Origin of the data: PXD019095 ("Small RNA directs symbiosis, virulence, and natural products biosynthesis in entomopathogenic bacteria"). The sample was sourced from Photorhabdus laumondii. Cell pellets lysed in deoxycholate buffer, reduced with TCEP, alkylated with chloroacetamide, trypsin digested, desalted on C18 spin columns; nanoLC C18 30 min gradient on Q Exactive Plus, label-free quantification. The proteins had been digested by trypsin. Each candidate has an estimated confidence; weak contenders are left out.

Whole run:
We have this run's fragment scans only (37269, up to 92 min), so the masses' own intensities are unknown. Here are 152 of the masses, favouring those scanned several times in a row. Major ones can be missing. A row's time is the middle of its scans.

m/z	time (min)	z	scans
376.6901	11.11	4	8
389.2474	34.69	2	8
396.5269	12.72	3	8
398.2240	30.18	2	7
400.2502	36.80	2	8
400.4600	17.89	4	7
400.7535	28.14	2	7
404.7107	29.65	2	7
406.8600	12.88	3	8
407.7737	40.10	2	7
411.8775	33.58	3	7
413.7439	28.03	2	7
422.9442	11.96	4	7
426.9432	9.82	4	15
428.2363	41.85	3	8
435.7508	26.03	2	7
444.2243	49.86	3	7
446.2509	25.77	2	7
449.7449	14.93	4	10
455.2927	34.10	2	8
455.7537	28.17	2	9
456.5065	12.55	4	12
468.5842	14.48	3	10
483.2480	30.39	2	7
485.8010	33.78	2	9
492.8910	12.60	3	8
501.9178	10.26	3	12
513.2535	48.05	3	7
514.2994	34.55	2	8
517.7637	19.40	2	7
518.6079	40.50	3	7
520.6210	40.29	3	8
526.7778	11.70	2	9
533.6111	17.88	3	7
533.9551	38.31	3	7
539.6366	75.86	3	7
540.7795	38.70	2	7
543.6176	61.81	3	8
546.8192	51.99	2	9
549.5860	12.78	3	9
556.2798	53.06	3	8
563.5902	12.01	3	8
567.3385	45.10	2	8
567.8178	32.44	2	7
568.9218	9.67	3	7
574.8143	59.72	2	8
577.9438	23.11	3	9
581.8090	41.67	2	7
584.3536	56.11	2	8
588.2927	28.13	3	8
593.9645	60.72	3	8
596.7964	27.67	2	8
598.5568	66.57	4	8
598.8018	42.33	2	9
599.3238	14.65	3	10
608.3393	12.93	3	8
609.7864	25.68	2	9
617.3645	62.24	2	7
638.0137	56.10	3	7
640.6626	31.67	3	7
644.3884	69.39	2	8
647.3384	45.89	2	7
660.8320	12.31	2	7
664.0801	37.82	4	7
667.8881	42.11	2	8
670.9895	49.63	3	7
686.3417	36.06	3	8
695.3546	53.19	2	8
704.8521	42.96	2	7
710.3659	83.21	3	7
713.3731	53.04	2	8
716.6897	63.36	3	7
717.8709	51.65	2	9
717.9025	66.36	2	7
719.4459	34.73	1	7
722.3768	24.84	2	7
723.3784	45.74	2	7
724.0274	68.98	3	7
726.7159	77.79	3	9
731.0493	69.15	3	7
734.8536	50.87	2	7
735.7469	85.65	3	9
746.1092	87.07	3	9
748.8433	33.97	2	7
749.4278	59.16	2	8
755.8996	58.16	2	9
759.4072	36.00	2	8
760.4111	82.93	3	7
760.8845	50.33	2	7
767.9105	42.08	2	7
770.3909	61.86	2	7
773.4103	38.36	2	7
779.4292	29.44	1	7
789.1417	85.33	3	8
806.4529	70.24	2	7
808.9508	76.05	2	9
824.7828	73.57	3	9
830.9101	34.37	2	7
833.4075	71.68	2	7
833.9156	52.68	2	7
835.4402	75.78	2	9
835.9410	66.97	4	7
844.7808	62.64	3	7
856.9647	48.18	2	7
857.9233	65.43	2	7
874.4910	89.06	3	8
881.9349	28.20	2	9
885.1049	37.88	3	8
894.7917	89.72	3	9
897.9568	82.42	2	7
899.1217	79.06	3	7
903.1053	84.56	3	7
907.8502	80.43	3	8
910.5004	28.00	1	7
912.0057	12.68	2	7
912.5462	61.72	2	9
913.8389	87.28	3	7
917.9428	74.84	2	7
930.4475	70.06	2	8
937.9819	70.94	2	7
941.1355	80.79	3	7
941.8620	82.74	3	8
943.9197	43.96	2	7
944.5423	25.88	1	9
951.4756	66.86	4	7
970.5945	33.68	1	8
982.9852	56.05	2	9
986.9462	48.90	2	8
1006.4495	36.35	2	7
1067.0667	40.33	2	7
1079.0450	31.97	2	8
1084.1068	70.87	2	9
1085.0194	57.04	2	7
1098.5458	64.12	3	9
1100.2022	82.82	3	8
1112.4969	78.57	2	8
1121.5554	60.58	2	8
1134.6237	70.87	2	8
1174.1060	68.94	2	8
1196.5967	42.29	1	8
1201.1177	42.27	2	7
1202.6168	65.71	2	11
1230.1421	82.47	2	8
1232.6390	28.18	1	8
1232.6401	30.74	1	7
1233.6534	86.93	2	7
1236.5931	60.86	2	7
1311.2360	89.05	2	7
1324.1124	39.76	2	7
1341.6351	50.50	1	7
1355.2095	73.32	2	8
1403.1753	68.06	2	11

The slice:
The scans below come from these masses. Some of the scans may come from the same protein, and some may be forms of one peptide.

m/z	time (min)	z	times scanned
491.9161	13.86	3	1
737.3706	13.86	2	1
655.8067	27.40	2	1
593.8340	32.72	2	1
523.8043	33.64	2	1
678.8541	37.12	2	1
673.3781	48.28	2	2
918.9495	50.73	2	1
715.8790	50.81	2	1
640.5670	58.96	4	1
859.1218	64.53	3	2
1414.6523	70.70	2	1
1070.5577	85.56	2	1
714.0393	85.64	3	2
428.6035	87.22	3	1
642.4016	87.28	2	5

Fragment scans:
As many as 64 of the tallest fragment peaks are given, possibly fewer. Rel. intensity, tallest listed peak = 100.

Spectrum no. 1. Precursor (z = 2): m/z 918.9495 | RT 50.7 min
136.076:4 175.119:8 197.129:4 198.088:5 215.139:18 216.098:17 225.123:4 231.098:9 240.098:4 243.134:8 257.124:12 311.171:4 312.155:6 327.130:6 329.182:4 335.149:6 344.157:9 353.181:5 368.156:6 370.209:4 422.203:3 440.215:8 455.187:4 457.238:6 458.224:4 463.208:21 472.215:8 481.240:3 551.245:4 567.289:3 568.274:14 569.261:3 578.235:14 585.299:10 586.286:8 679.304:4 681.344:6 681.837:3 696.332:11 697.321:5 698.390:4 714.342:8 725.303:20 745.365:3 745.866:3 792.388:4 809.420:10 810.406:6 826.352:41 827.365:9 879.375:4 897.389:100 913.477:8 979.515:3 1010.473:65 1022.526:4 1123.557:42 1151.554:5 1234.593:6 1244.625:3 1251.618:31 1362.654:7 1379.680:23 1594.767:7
Leading candidate: EISQQQLIATFDQC[Carbamidomethyl]R
Probability correct: 99%
Matched peaks: 175.12 y1 +R; 335.15 y2 +C[Carbamidomethyl]; 463.21 y3 +Q; 578.24 y4 +D; 725.30 y5 +F; 826.35 y6 +T; 897.39 y7 +A; 1010.47 y8 +I; 1123.56 y9 +L; 1251.62 y10 +Q; 1379.68 y11 +Q; 1594.77 y13 +SQ; 243.13 b2 +EI; 458.22 b4 +SQ; 586.29 b5 +Q; 714.34 b6 +Q; 879.38 y7-H2O; 1234.59 y10-NH3; 1362.65 y11-NH3; 745.37 y12-H2O²⁺; 225.12 b2-H2O; 312.16 b3-H2O; 440.22 b4-H2O; 568.27 b5-H2O; 569.26 b5-NH3; 696.33 b6-H2O; 697.32 b6-NH3; 809.42 b7-H2O; 810.41 b7-NH3; 215.14 a2; 198.09 int. SQ-H2O; 216.10 int. SQ; 257.12 int. QQ; 311.17 int. ISQ-H2O; 329.18 int. ISQ; 344.16 int. SQQ; 370.21 int. QQL; 457.24 int. ISQQ; 472.22 int. SQQQ; 745.87 y12-H2O²⁺+i; 827.37 y6+i

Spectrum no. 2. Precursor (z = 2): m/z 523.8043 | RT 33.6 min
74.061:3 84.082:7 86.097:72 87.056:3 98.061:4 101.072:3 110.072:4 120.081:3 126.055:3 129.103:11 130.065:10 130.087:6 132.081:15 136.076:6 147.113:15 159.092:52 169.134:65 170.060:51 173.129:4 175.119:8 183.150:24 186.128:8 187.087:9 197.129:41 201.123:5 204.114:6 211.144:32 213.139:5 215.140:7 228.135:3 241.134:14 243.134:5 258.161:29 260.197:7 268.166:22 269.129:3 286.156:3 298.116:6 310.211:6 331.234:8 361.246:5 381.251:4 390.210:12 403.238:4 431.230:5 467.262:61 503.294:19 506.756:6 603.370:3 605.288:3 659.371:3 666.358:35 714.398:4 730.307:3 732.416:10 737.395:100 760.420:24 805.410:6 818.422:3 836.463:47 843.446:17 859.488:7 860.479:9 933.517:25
Leading candidate: IPVAYLTNR
Probability correct: 99%
Matched peaks: 175.12 y1 +R; 390.21 y3 +TN; 503.29 y4 +L; 666.36 y5 +Y; 737.40 y6 +A; 836.46 y7 +V; 933.52 y8 +P; 467.26 y8²⁺; 211.14 b2 +IP; 310.21 b3 +V; 381.25 b4 +A; 183.15 a2; 169.13 int. PV-CO; 197.13 int. PV; 215.14 int. LT; 268.17 int. PVA; 431.23 int. PVAY; 74.06 immonium T; 86.10 immonium L/I; 87.06 immonium N; 136.08 immonium Y

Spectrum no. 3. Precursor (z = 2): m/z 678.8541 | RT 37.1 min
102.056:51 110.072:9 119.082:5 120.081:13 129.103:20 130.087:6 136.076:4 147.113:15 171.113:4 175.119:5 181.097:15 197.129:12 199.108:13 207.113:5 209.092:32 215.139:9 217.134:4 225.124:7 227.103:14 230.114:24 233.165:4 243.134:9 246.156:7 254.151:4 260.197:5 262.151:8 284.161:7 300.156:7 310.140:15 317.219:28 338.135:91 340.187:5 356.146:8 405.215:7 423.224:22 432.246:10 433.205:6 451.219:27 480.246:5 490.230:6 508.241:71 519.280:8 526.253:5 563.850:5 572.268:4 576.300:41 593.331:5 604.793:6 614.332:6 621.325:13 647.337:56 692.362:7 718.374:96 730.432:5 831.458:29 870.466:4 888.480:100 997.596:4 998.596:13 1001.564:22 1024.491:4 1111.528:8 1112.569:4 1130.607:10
Leading candidate: EPELGLAAGSDGLK
Probability correct: 99%
Matched peaks: 147.11 y1 +K; 260.20 y2 +L; 317.22 y3 +G; 432.25 y4 +D; 519.28 y5 +S; 576.30 y6 +G; 647.34 y7 +A; 718.37 y8 +A; 831.46 y9 +L; 888.48 y10 +G; 1001.56 y11 +L; 1130.61 y12 +E; 614.33 y13²⁺ +P; 227.10 b2 +EP; 356.15 b3 +E; 526.25 b5 +LG; 129.10 y1-H2O; 130.09 y1-NH3; 870.47 y10-H2O; 209.09 b2-H2O; 338.14 b3-H2O; 451.22 b4-H2O; 508.24 b5-H2O; 621.33 b6-H2O; 692.36 b7-H2O; 102.06 a1; 199.11 a2; 171.11 int. LG; 215.14 int. EL-CO; 225.12 int. EL-H2O; 243.13 int. EL; 300.16 int. ELG; 340.19 int. PEL

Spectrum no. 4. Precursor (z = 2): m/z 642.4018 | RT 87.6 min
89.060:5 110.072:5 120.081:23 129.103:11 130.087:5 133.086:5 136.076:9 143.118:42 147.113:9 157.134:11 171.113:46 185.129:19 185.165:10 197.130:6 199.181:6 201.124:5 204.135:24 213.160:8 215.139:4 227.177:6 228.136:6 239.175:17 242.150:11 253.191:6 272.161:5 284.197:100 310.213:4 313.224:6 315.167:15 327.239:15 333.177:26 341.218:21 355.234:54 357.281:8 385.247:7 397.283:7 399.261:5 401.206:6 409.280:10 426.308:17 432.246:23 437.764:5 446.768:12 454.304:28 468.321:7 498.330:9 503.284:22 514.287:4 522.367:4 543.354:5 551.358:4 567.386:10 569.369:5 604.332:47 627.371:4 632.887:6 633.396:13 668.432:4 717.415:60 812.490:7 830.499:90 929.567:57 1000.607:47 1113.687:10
Leading candidate: GLLAVILTAVEGK
Probability correct: 99%
Matched peaks: 147.11 y1 +K; 204.14 y2 +G; 333.18 y3 +E; 432.25 y4 +V; 503.28 y5 +A; 604.33 y6 +T; 717.42 y7 +L; 830.50 y8 +I; 929.57 y9 +V; 1000.61 y10 +A; 1113.69 y11 +L; 171.11 b2 +GL; 284.20 b3 +L; 355.23 b4 +A; 454.30 b5 +V; 567.39 b6 +I; 129.10 y1-H2O; 130.09 y1-NH3; 315.17 y3-H2O; 812.49 y8-H2O; 143.12 a2; 327.24 a4; 426.31 a5; 633.40 parent-H2O²⁺; 157.13 int. LA-CO; 185.13 int. LA; 185.17 int. VI-CO; 197.13 int. LT-H2O; 199.18 int. LL-CO; 213.16 int. VI; 215.14 int. LT; 227.18 int. LL; 272.16 int. TAV; 385.25 int. LTAV; 397.28 int. LLAV; 399.26 int. ILTA; 401.21 int. TAVE

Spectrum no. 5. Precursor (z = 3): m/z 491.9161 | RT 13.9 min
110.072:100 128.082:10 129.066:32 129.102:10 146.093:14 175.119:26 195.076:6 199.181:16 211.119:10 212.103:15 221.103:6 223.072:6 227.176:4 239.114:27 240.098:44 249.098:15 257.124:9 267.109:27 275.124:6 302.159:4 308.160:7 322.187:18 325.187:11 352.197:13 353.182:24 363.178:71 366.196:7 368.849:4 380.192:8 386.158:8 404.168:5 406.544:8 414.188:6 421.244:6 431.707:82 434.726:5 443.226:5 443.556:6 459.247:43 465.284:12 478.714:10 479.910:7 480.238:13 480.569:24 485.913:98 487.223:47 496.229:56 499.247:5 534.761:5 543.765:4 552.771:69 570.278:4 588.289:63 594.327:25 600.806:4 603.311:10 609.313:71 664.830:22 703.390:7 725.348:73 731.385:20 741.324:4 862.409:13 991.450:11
Leading candidate: QQLIEHHEHFR
Probability correct: 99%
Matched peaks: 175.12 y1 +R; 322.19 y2 +F; 459.25 y3 +H; 588.29 y4 +E; 725.35 y5 +H; 363.18 y5²⁺; 862.41 y6 +H; 431.71 y6²⁺; 991.45 y7 +E; 496.23 y7²⁺; 552.77 y8²⁺ +I; 368.85 y8³⁺; 609.31 y9²⁺ +L; 406.54 y9³⁺; 257.12 b2 +QQ; 570.28 y4-H2O; 487.22 y7-H2O²⁺; 543.77 y8-H2O²⁺; 664.83 y10-NH3²⁺; 239.11 b2-H2O; 240.10 b2-NH3; 352.20 b3-H2O; 353.18 b3-NH3; 465.28 b4-H2O; 594.33 b5-H2O; 731.39 b6-H2O; 366.20 b6-H2O²⁺; 434.73 b7-H2O²⁺; 499.25 b8-H2O²⁺; 485.91 parent-H2O³⁺; 199.18 int. LI-CO; 227.18 int. LI; 249.10 int. EH-H2O; 267.11 int. EH; 275.12 int. HH; 380.19 int. IEH; 386.16 int. EHH-H2O; 404.17 int. EHH; 110.07 immonium H

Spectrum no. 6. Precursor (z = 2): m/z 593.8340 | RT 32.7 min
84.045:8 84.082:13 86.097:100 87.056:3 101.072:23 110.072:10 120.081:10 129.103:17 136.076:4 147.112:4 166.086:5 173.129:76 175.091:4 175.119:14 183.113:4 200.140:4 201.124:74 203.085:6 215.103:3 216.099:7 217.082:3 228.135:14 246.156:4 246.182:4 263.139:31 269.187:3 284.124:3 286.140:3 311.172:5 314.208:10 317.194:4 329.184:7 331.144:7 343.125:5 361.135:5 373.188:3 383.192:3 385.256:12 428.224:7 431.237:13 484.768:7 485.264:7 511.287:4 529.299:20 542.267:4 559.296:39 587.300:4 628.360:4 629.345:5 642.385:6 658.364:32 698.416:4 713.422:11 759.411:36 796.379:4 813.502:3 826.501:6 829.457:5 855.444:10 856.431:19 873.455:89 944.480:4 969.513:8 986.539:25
Leading candidate: SLINTVQNAAR
Probability correct: 99%
Matched peaks: 175.12 y1 +R; 246.16 y2 +A; 317.19 y3 +A; 431.24 y4 +N; 559.30 y5 +Q; 658.36 y6 +V; 759.41 y7 +T; 873.46 y8 +N; 986.54 y9 +I; 201.12 b2 +SL; 314.21 b3 +I; 529.30 b5 +NT; 542.27 y5-NH3; 855.44 y8-H2O; 856.43 y8-NH3; 428.22 y8-H2O²⁺; 969.51 y9-NH3; 484.77 y9-H2O²⁺; 485.26 y9-NH3²⁺; 183.11 b2-H2O; 511.29 b5-H2O; 173.13 a2; 200.14 int. IN-CO; 216.10 int. NT; 228.14 int. IN; 311.17 int. INT-H2O; 329.18 int. INT; 84.05 immonium Q-NH3; 86.10 immonium L/I; 87.06 immonium N; 101.07 immonium Q

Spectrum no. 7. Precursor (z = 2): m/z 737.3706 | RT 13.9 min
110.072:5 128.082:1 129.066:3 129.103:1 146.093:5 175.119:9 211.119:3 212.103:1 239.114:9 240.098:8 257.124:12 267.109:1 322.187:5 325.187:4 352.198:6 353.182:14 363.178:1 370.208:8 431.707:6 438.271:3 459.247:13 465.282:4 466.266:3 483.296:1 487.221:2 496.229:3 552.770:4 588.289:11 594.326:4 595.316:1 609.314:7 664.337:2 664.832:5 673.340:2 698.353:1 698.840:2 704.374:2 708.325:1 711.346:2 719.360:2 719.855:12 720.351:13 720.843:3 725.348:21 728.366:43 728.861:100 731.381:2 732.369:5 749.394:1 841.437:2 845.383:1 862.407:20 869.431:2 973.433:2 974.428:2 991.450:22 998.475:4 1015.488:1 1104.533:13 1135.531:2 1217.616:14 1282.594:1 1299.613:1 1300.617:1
The same neutral mass as scan 5, at another charge and at about the same time. Shared peaks include that scan's y5, y5²⁺, y6, y6²⁺, y7, y7²⁺, y8²⁺ and y9²⁺.
Leading candidate: QQLIEHHEHFR
Probability correct: 99%
Matched peaks: 175.12 y1 +R; 322.19 y2 +F; 459.25 y3 +H; 588.29 y4 +E; 725.35 y5 +H; 363.18 y5²⁺; 862.41 y6 +H; 431.71 y6²⁺; 991.45 y7 +E; 496.23 y7²⁺; 1104.53 y8 +I; 552.77 y8²⁺; 1217.62 y9 +L; 609.31 y9²⁺; 673.34 y10²⁺ +Q; 257.12 b2 +QQ; 370.21 b3 +L; 483.30 b4 +I; 749.39 b6 +EH; 1015.49 b8 +HE; 1299.61 b10 +HF; 708.33 y5-NH3; 845.38 y6-NH3; 973.43 y7-H2O; 974.43 y7-NH3; 487.22 y7-H2O²⁺; 664.34 y10-H2O²⁺; 664.83 y10-NH3²⁺; 239.11 b2-H2O; 240.10 b2-NH3; 352.20 b3-H2O; 353.18 b3-NH3; 465.28 b4-H2O; 466.27 b4-NH3; 594.33 b5-H2O; 731.38 b6-H2O; 732.37 b6-NH3; 869.43 b7-NH3; 998.48 b8-NH3; 1135.53 b9-NH3; 1282.59 b10-NH3; 728.37 parent-H2O²⁺; 728.86 parent-NH3²⁺; 267.11 int. EH; 110.07 immonium H; 1300.62 b10+i

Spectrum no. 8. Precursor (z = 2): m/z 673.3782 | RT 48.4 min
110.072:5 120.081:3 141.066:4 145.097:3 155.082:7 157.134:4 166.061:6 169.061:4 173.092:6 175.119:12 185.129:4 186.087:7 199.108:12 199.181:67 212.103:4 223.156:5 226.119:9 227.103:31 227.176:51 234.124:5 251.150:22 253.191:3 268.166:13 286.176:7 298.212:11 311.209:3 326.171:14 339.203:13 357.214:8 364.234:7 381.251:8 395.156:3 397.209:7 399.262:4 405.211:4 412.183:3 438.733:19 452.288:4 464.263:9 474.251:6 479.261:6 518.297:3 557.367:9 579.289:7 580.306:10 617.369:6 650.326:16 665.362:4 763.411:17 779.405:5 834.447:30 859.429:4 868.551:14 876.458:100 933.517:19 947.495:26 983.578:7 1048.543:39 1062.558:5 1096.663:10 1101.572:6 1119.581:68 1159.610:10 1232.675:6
Leading candidate: ILATAPNFLTER
Probability correct: 99%
Matched peaks: 175.12 y1 +R; 405.21 y3 +TE; 518.30 y4 +L; 665.36 y5 +F; 779.41 y6 +N; 876.46 y7 +P; 438.73 y7²⁺; 947.50 y8 +A; 474.25 y8²⁺; 1048.54 y9 +T; 1119.58 y10 +A; 1232.68 y11 +L; 227.18 b2 +IL; 298.21 b3 +A; 399.26 b4 +T; 859.43 y7-NH3; 1101.57 y10-H2O; 381.25 b4-H2O; 452.29 b5-H2O; 199.18 a2; 145.10 int. AT-CO; 155.08 int. AT-H2O; 157.13 int. LA-CO; 173.09 int. AT; 185.13 int. LA; 212.10 int. PN; 268.17 int. LAT-H2O; 286.18 int. LAT; 357.21 int. LATA; 120.08 immonium F

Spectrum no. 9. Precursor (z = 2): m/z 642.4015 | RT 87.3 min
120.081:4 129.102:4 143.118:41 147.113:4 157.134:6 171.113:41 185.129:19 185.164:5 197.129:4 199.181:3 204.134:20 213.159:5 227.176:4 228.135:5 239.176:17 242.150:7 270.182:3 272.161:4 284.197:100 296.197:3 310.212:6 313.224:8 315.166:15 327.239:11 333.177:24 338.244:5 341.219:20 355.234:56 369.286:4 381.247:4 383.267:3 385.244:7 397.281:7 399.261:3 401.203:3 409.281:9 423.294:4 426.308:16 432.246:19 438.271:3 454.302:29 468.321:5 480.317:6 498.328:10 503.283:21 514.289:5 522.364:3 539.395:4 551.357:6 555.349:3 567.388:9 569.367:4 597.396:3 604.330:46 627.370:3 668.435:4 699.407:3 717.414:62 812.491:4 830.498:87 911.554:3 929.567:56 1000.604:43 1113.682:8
Same precursor as scan 4 and at about the same time. The peaks in common include that scan's y4, y5, y6, y7, y8, y9, y10 and y11.
Leading candidate: GLLAVILTAVEGK
Probability correct: 99%
Matched peaks: 147.11 y1 +K; 204.13 y2 +G; 333.18 y3 +E; 432.25 y4 +V; 503.28 y5 +A; 604.33 y6 +T; 717.41 y7 +L; 830.50 y8 +I; 929.57 y9 +V; 1000.60 y10 +A; 1113.68 y11 +L; 171.11 b2 +GL; 284.20 b3 +L; 355.23 b4 +A; 454.30 b5 +V; 567.39 b6 +I; 129.10 y1-H2O; 315.17 y3-H2O; 699.41 y7-H2O; 812.49 y8-H2O; 911.55 y9-H2O; 143.12 a2; 327.24 a4; 426.31 a5; 539.40 a6; 157.13 int. LA-CO; 185.13 int. LA; 185.16 int. VI-CO; 199.18 int. LL-CO; 213.16 int. VI; 227.18 int. LL; 272.16 int. TAV; 385.24 int. LTAV; 397.28 int. LLAV; 399.26 int. ILTA; 401.20 int. TAVE

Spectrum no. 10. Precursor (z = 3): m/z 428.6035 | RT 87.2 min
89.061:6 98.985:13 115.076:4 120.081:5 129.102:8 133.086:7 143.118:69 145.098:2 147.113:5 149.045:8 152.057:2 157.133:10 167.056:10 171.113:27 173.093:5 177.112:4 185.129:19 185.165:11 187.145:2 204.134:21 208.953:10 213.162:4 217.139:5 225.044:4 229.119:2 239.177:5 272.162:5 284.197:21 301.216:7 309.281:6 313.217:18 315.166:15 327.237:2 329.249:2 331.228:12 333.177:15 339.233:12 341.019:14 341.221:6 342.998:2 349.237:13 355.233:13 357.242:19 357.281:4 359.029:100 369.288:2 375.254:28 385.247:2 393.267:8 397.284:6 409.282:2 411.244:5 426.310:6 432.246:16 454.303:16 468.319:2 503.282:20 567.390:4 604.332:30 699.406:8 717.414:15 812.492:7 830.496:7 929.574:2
Same neutral mass as scan 9, in a different charge state and at about the same time. Shared peaks include that scan's y2, y3, y4, y5, y6, y7, y8 and y9.
Leading candidate: GLLAVILTAVEGK
Probability correct: 99%
Matched peaks: 147.11 y1 +K; 204.13 y2 +G; 333.18 y3 +E; 432.25 y4 +V; 503.28 y5 +A; 604.33 y6 +T; 717.41 y7 +L; 830.50 y8 +I; 929.57 y9 +V; 171.11 b2 +GL; 284.20 b3 +L; 355.23 b4 +A; 454.30 b5 +V; 567.39 b6 +I; 129.10 y1-H2O; 315.17 y3-H2O; 699.41 y7-H2O; 812.49 y8-H2O; 143.12 a2; 327.24 a4; 426.31 a5; 145.10 int. TA-CO; 157.13 int. LA-CO; 173.09 int. TA; 185.13 int. LA; 185.17 int. VI-CO; 213.16 int. VI; 229.12 int. VE; 272.16 int. TAV; 385.25 int. LTAV; 397.28 int. LLAV

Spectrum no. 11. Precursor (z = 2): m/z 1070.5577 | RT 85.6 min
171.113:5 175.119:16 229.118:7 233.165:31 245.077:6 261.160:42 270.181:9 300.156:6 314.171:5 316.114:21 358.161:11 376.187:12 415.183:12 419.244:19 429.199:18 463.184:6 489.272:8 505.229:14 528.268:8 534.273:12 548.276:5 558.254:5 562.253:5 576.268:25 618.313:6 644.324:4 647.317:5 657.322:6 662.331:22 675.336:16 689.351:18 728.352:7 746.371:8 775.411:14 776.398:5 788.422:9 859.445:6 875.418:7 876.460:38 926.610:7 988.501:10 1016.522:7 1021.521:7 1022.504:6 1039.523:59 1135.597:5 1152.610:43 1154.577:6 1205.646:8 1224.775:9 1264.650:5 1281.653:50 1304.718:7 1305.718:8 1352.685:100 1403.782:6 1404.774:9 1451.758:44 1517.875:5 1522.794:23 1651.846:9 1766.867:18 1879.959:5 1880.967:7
Leading candidate: IFIDEAVAELYTIQDMLR
Probability correct: 99%
Matched peaks: 175.12 y1 +R; 419.24 y3 +ML; 534.27 y4 +D; 662.33 y5 +Q; 775.41 y6 +I; 876.46 y7 +T; 1039.52 y8 +Y; 1152.61 y9 +L; 1281.65 y10 +E; 1352.69 y11 +A; 1451.76 y12 +V; 1522.79 y13 +A; 1651.85 y14 +E; 1766.87 y15 +D; 1879.96 y16 +I; 261.16 b2 +IF; 489.27 b4 +ID; 618.31 b5 +E; 689.35 b6 +A; 788.42 b7 +V; 988.50 b9 +AE; 1264.65 b11 +LY; 644.32 y5-H2O; 1021.52 y8-H2O; 1022.50 y8-NH3; 875.42 y15-NH3²⁺; 233.17 a2; 171.11 int. AV; 229.12 int. ID; 245.08 int. DE; 300.16 int. EAV; 314.17 int. AEL; 316.11 int. DEA; 358.16 int. IDE; 376.19 int. FID; 415.18 int. DEAV; 429.20 int. IDEA; 505.23 int. FIDE; 1880.97 y16+i

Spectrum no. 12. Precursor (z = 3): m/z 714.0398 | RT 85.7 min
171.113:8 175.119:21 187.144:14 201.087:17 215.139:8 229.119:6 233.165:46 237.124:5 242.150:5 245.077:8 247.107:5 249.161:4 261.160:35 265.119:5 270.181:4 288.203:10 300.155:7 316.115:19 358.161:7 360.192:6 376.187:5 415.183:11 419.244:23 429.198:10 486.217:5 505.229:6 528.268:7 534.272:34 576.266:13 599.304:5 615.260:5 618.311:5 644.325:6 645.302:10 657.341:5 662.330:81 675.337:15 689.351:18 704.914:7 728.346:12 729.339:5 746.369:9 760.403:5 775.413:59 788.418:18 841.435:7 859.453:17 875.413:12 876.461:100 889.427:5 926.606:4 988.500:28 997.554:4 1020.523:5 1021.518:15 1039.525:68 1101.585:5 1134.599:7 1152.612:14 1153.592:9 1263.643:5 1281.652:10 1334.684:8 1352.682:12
Same neutral mass as scan 11, at another charge and at about the same time. The peaks in common include scan 11's y4, y5, y6, y7, y8, y9, y10 and y11.
Leading candidate: IFIDEAVAELYTIQDMLR
Probability correct: 99%
Matched peaks: 175.12 y1 +R; 288.20 y2 +L; 419.24 y3 +M; 534.27 y4 +D; 662.33 y5 +Q; 775.41 y6 +I; 876.46 y7 +T; 1039.53 y8 +Y; 1152.61 y9 +L; 1281.65 y10 +E; 1352.68 y11 +A; 261.16 b2 +IF; 618.31 b5 +IDE; 689.35 b6 +A; 788.42 b7 +V; 859.45 b8 +A; 988.50 b9 +E; 1101.59 b10 +L; 644.33 y5-H2O; 645.30 y5-NH3; 1021.52 y8-H2O; 1134.60 y9-H2O; 1263.64 y10-H2O; 1334.68 y11-H2O; 233.17 a2; 171.11 int. AV; 187.14 int. TI-CO; 201.09 int. EA; 215.14 int. TI; 229.12 int. ID; 237.12 int. YT-CO; 242.15 int. IQ; 245.08 int. DE; 247.11 int. YT-H2O; 265.12 int. YT; 300.16 int. EAV; 316.12 int. DEA; 358.16 int. IDE; 376.19 int. FID; 415.18 int. DEAV; 429.20 int. IDEA; 505.23 int. FIDE

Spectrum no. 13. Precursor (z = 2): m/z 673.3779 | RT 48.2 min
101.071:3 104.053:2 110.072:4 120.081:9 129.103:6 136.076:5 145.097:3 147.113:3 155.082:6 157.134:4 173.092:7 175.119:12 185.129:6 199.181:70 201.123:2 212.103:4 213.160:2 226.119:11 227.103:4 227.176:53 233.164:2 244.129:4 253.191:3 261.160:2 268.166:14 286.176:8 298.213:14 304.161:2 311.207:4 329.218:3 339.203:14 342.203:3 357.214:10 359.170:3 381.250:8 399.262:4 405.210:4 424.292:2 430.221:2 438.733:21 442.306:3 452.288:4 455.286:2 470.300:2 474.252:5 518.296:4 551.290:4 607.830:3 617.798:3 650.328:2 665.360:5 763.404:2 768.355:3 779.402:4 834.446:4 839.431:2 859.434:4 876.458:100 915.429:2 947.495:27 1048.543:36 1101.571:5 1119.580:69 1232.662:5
Same precursor as scan 8 and at about the same time. Shared peaks include that scan's y6, y7, y7²⁺, y8, y8²⁺, y9, y10 and y11.
Leading candidate: ILATAPNFLTER
Probability correct: 99%
Matched peaks: 175.12 y1 +R; 304.16 y2 +E; 405.21 y3 +T; 518.30 y4 +L; 665.36 y5 +F; 779.40 y6 +N; 876.46 y7 +P; 438.73 y7²⁺; 947.50 y8 +A; 474.25 y8²⁺; 1048.54 y9 +T; 1119.58 y10 +A; 1232.66 y11 +L; 227.18 b2 +IL; 298.21 b3 +A; 399.26 b4 +T; 470.30 b5 +A; 859.43 y7-NH3; 430.22 y7-NH3²⁺; 1101.57 y10-H2O; 551.29 y10-H2O²⁺; 607.83 y11-H2O²⁺; 381.25 b4-H2O; 452.29 b5-H2O; 199.18 a2; 442.31 a5; 145.10 int. AT-CO; 155.08 int. AT-H2O; 157.13 int. LA-CO; 173.09 int. AT; 185.13 int. LA; 212.10 int. PN; 226.12 int. ATA-H2O; 233.16 int. FL-CO; 244.13 int. ATA; 261.16 int. FL; 268.17 int. LAT-H2O; 286.18 int. LAT; 357.21 int. LATA; 359.17 int. PNF; 120.08 immonium F

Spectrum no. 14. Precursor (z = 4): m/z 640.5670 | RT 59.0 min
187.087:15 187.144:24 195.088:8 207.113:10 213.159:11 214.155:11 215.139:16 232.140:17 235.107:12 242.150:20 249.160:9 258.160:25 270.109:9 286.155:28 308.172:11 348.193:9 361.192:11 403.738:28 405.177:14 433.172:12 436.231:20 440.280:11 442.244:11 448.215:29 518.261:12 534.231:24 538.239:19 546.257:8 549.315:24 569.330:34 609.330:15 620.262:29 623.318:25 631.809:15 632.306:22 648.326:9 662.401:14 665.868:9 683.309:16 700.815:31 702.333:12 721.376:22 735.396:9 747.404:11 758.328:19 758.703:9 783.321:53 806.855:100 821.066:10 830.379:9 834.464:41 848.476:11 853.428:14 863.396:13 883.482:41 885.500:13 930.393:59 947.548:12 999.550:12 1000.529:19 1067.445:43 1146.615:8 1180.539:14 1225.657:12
Leading candidate: VWLGHQLLPDGYLHFYGDSEGR
Probability correct: 99%
Matched peaks: 232.14 y2 +GR; 448.22 y4 +SE; 620.26 y6 +GD; 783.32 y7 +Y; 930.39 y8 +F; 1067.45 y9 +H; 534.23 y9²⁺; 1180.54 y10 +L; 700.82 y12²⁺ +GY; 758.33 y13²⁺ +D; 806.86 y14²⁺ +P; 538.24 y14³⁺; 863.40 y15²⁺ +L; 758.70 y20³⁺; 286.16 b2 +VW; 721.38 b6; 834.46 b7 +L; 947.55 b8 +L; 258.16 a2; 195.09 int. GH; 214.16 int. QL-CO; 242.15 int. QL; 270.11 int. PDG; 308.17 int. LGH; 433.17 int. PDGY; 436.23 int. LGHQ; 546.26 int. PDGYL; 683.31 int. PDGYLH

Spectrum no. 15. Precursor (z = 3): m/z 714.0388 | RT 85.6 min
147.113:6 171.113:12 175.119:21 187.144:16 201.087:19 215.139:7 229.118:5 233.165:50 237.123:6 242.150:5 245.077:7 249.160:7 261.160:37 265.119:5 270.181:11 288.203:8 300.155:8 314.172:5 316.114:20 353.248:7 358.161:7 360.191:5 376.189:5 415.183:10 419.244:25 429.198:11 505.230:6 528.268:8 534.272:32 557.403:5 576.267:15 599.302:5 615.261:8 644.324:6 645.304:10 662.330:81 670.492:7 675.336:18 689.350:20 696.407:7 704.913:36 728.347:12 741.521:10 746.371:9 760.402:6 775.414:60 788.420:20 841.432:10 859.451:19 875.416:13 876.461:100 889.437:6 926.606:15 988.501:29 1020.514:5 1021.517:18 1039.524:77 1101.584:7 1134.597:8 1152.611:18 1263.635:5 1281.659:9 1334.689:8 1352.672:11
Same precursor as scan 12 and at about the same time. The peaks in common include scan 12's y3, y4, y5, y6, y7, y8, y9 and y10.
Leading candidate: IFIDEAVAELYTIQDMLR
Probability correct: 99%
Matched peaks: 175.12 y1 +R; 288.20 y2 +L; 419.24 y3 +M; 534.27 y4 +D; 662.33 y5 +Q; 775.41 y6 +I; 876.46 y7 +T; 1039.52 y8 +Y; 1152.61 y9 +L; 1281.66 y10 +E; 261.16 b2 +IF; 689.35 b6; 788.42 b7 +V; 859.45 b8 +A; 988.50 b9 +E; 1101.58 b10 +L; 644.32 y5-H2O; 645.30 y5-NH3; 1021.52 y8-H2O; 1134.60 y9-H2O; 1263.64 y10-H2O; 1334.69 y11-H2O; 875.42 y15-NH3²⁺; 233.17 a2; 171.11 int. AV; 187.14 int. TI-CO; 201.09 int. EA; 215.14 int. TI; 229.12 int. ID; 237.12 int. YT-CO; 242.15 int. IQ; 245.08 int. DE; 265.12 int. YT; 300.16 int. EAV; 314.17 int. AEL; 316.11 int. DEA; 358.16 int. IDE; 376.19 int. FID; 415.18 int. DEAV; 429.20 int. IDEA; 505.23 int. FIDE

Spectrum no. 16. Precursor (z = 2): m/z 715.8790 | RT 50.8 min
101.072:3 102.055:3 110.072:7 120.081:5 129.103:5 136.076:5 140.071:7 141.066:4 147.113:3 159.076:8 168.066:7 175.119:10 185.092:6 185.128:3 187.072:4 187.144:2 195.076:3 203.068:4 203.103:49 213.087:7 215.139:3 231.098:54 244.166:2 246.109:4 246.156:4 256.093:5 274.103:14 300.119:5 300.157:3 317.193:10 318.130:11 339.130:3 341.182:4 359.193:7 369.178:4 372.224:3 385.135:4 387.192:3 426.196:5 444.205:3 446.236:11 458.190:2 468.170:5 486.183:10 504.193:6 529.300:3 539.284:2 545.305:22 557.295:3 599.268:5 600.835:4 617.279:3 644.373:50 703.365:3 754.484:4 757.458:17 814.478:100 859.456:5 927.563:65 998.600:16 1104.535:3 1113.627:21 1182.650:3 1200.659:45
Leading candidate: unassigned

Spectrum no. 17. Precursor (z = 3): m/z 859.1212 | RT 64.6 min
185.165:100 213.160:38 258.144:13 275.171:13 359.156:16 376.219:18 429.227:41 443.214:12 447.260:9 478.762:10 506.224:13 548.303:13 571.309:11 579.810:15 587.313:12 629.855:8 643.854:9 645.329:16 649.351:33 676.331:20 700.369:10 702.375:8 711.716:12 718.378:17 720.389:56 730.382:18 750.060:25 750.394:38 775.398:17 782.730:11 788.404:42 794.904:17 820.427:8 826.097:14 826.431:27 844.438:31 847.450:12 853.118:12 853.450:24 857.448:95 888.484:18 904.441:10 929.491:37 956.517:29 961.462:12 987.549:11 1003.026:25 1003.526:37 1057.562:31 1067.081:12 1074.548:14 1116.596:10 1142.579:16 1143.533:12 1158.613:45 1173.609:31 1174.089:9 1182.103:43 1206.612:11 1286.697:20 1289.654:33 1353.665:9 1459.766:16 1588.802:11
Leading candidate: no reliable match

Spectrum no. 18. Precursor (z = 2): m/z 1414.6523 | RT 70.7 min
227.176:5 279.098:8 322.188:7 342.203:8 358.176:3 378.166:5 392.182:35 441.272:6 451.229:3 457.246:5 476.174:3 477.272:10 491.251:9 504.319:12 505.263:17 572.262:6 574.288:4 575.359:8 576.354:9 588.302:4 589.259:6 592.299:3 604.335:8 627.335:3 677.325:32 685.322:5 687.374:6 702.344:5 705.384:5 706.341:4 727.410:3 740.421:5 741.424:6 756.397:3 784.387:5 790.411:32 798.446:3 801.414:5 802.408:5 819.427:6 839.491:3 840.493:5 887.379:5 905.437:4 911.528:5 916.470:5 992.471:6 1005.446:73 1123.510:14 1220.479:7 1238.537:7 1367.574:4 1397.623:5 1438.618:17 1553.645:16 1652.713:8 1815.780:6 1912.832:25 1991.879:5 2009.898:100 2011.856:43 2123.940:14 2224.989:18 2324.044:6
Leading candidate: YDLIVTNPPYVDAEDMSDLPEEFR
Probability correct: 99%
Matched peaks: 322.19 y2 +FR; 451.23 y3 +E; 677.33 y5 +PE; 790.41 y6 +L; 905.44 y7 +D; 992.47 y8 +S; 1123.51 y9 +M; 1238.54 y10 +D; 1367.57 y11 +E; 1438.62 y12 +A; 1553.65 y13 +D; 1652.71 y14 +V; 1815.78 y15 +Y; 1912.83 y16 +P; 2009.90 y17 +P; 1005.45 y17²⁺; 2123.94 y18 +N; 2224.99 y19 +T; 2324.04 y20 +V; 279.10 b2 +YD; 392.18 b3 +L; 505.26 b4 +I; 604.34 b5 +V; 705.38 b6 +T; 819.43 b7 +N; 1991.88 y17-H2O; 687.37 b6-H2O; 801.41 b7-H2O; 477.27 a4; 227.18 int. LI; 342.20 int. DLI; 358.18 int. PPY; 378.17 int. YVD; 441.27 int. DLIV; 457.25 int. PPYV; 802.41 b7-H2O+i

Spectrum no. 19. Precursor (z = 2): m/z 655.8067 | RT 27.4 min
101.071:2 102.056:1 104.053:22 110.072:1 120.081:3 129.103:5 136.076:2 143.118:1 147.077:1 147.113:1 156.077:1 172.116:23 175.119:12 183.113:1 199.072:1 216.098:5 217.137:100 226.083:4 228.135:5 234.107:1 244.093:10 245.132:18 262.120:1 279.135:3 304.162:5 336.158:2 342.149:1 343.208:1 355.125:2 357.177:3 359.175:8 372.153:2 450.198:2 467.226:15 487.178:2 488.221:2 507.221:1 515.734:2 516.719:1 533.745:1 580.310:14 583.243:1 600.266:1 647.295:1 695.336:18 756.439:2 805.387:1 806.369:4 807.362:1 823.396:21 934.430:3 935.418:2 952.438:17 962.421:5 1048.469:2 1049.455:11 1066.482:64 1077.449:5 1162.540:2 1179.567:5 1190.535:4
Leading candidate: MINEQDIYER
Probability correct: 99%
Matched peaks: 175.12 y1 +R; 304.16 y2 +E; 467.23 y3 +Y; 580.31 y4 +I; 695.34 y5 +D; 823.40 y6 +Q; 952.44 y7 +E; 1066.48 y8 +N; 533.75 y8²⁺; 1179.57 y9 +I; 245.13 b2 +MI; 359.18 b3 +N; 488.22 b4 +E; 450.20 y3-NH3; 805.39 y6-H2O; 806.37 y6-NH3; 934.43 y7-H2O; 935.42 y7-NH3; 1048.47 y8-H2O; 1049.46 y8-NH3; 1162.54 y9-NH3; 342.15 b3-NH3; 217.14 a2; 647.30 parent-NH3²⁺; 216.10 int. NE-CO; 226.08 int. NE-H2O; 228.14 int. IN; 244.09 int. NE; 357.18 int. INE; 372.15 int. NEQ; 487.18 int. NEQD; 101.07 immonium Q; 102.06 immonium E; 104.05 immonium M; 136.08 immonium Y; 807.36 y6-NH3+i

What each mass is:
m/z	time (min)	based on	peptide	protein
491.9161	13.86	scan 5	QQLIEHHEHFR	prmB
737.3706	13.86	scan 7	QQLIEHHEHFR	prmB
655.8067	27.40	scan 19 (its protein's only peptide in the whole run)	MINEQDIYER	Photorhabdus luminescens subsp. laumondii TTO1 complete genome segment 17/17 (Q7MXZ7) (rests on one peptide)
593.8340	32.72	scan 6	SLINTVQNAAR	csdE
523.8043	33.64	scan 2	IPVAYLTNR	prmB
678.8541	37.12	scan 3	EPELGLAAGSDGLK	prmB
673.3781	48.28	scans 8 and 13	ILATAPNFLTER	prmB
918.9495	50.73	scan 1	EISQQQLIATFDQC[Carbamidomethyl]R	csdE
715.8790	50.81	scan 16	unlabelled	-
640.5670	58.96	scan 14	VWLGHQLLPDGYLHFYGDSEGR	csdE
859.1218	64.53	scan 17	unlabelled	-
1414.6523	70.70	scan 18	YDLIVTNPPYVDAEDMSDLPEEFR	prmB
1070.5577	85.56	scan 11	IFIDEAVAELYTIQDMLR	prmB
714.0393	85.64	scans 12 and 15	IFIDEAVAELYTIQDMLR	prmB
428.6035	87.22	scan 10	GLLAVILTAVEGK	csdE
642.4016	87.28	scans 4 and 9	GLLAVILTAVEGK	csdE

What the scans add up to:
- Scans 1, 4, 6, 9, 10 and 14: 4 peptides of Cysteine desulfurase sulfur acceptor subunit CsdE (csdE, A0A6L9JPD0). These scans cover residues 17-31, 68-89, 93-105 and 138-148 of its 151 residues.
- Scans 2, 3, 5, 7, 8, 11, 12, 13, 15 and 18: 6 peptides of Ribosomal protein uL3 glutamine methyltransferase (prmB, A0A6L9JMY0). These scans cover residues 4-21, 88-96, 201-224, 226-239, 244-255 and 296-306 of its 310 residues.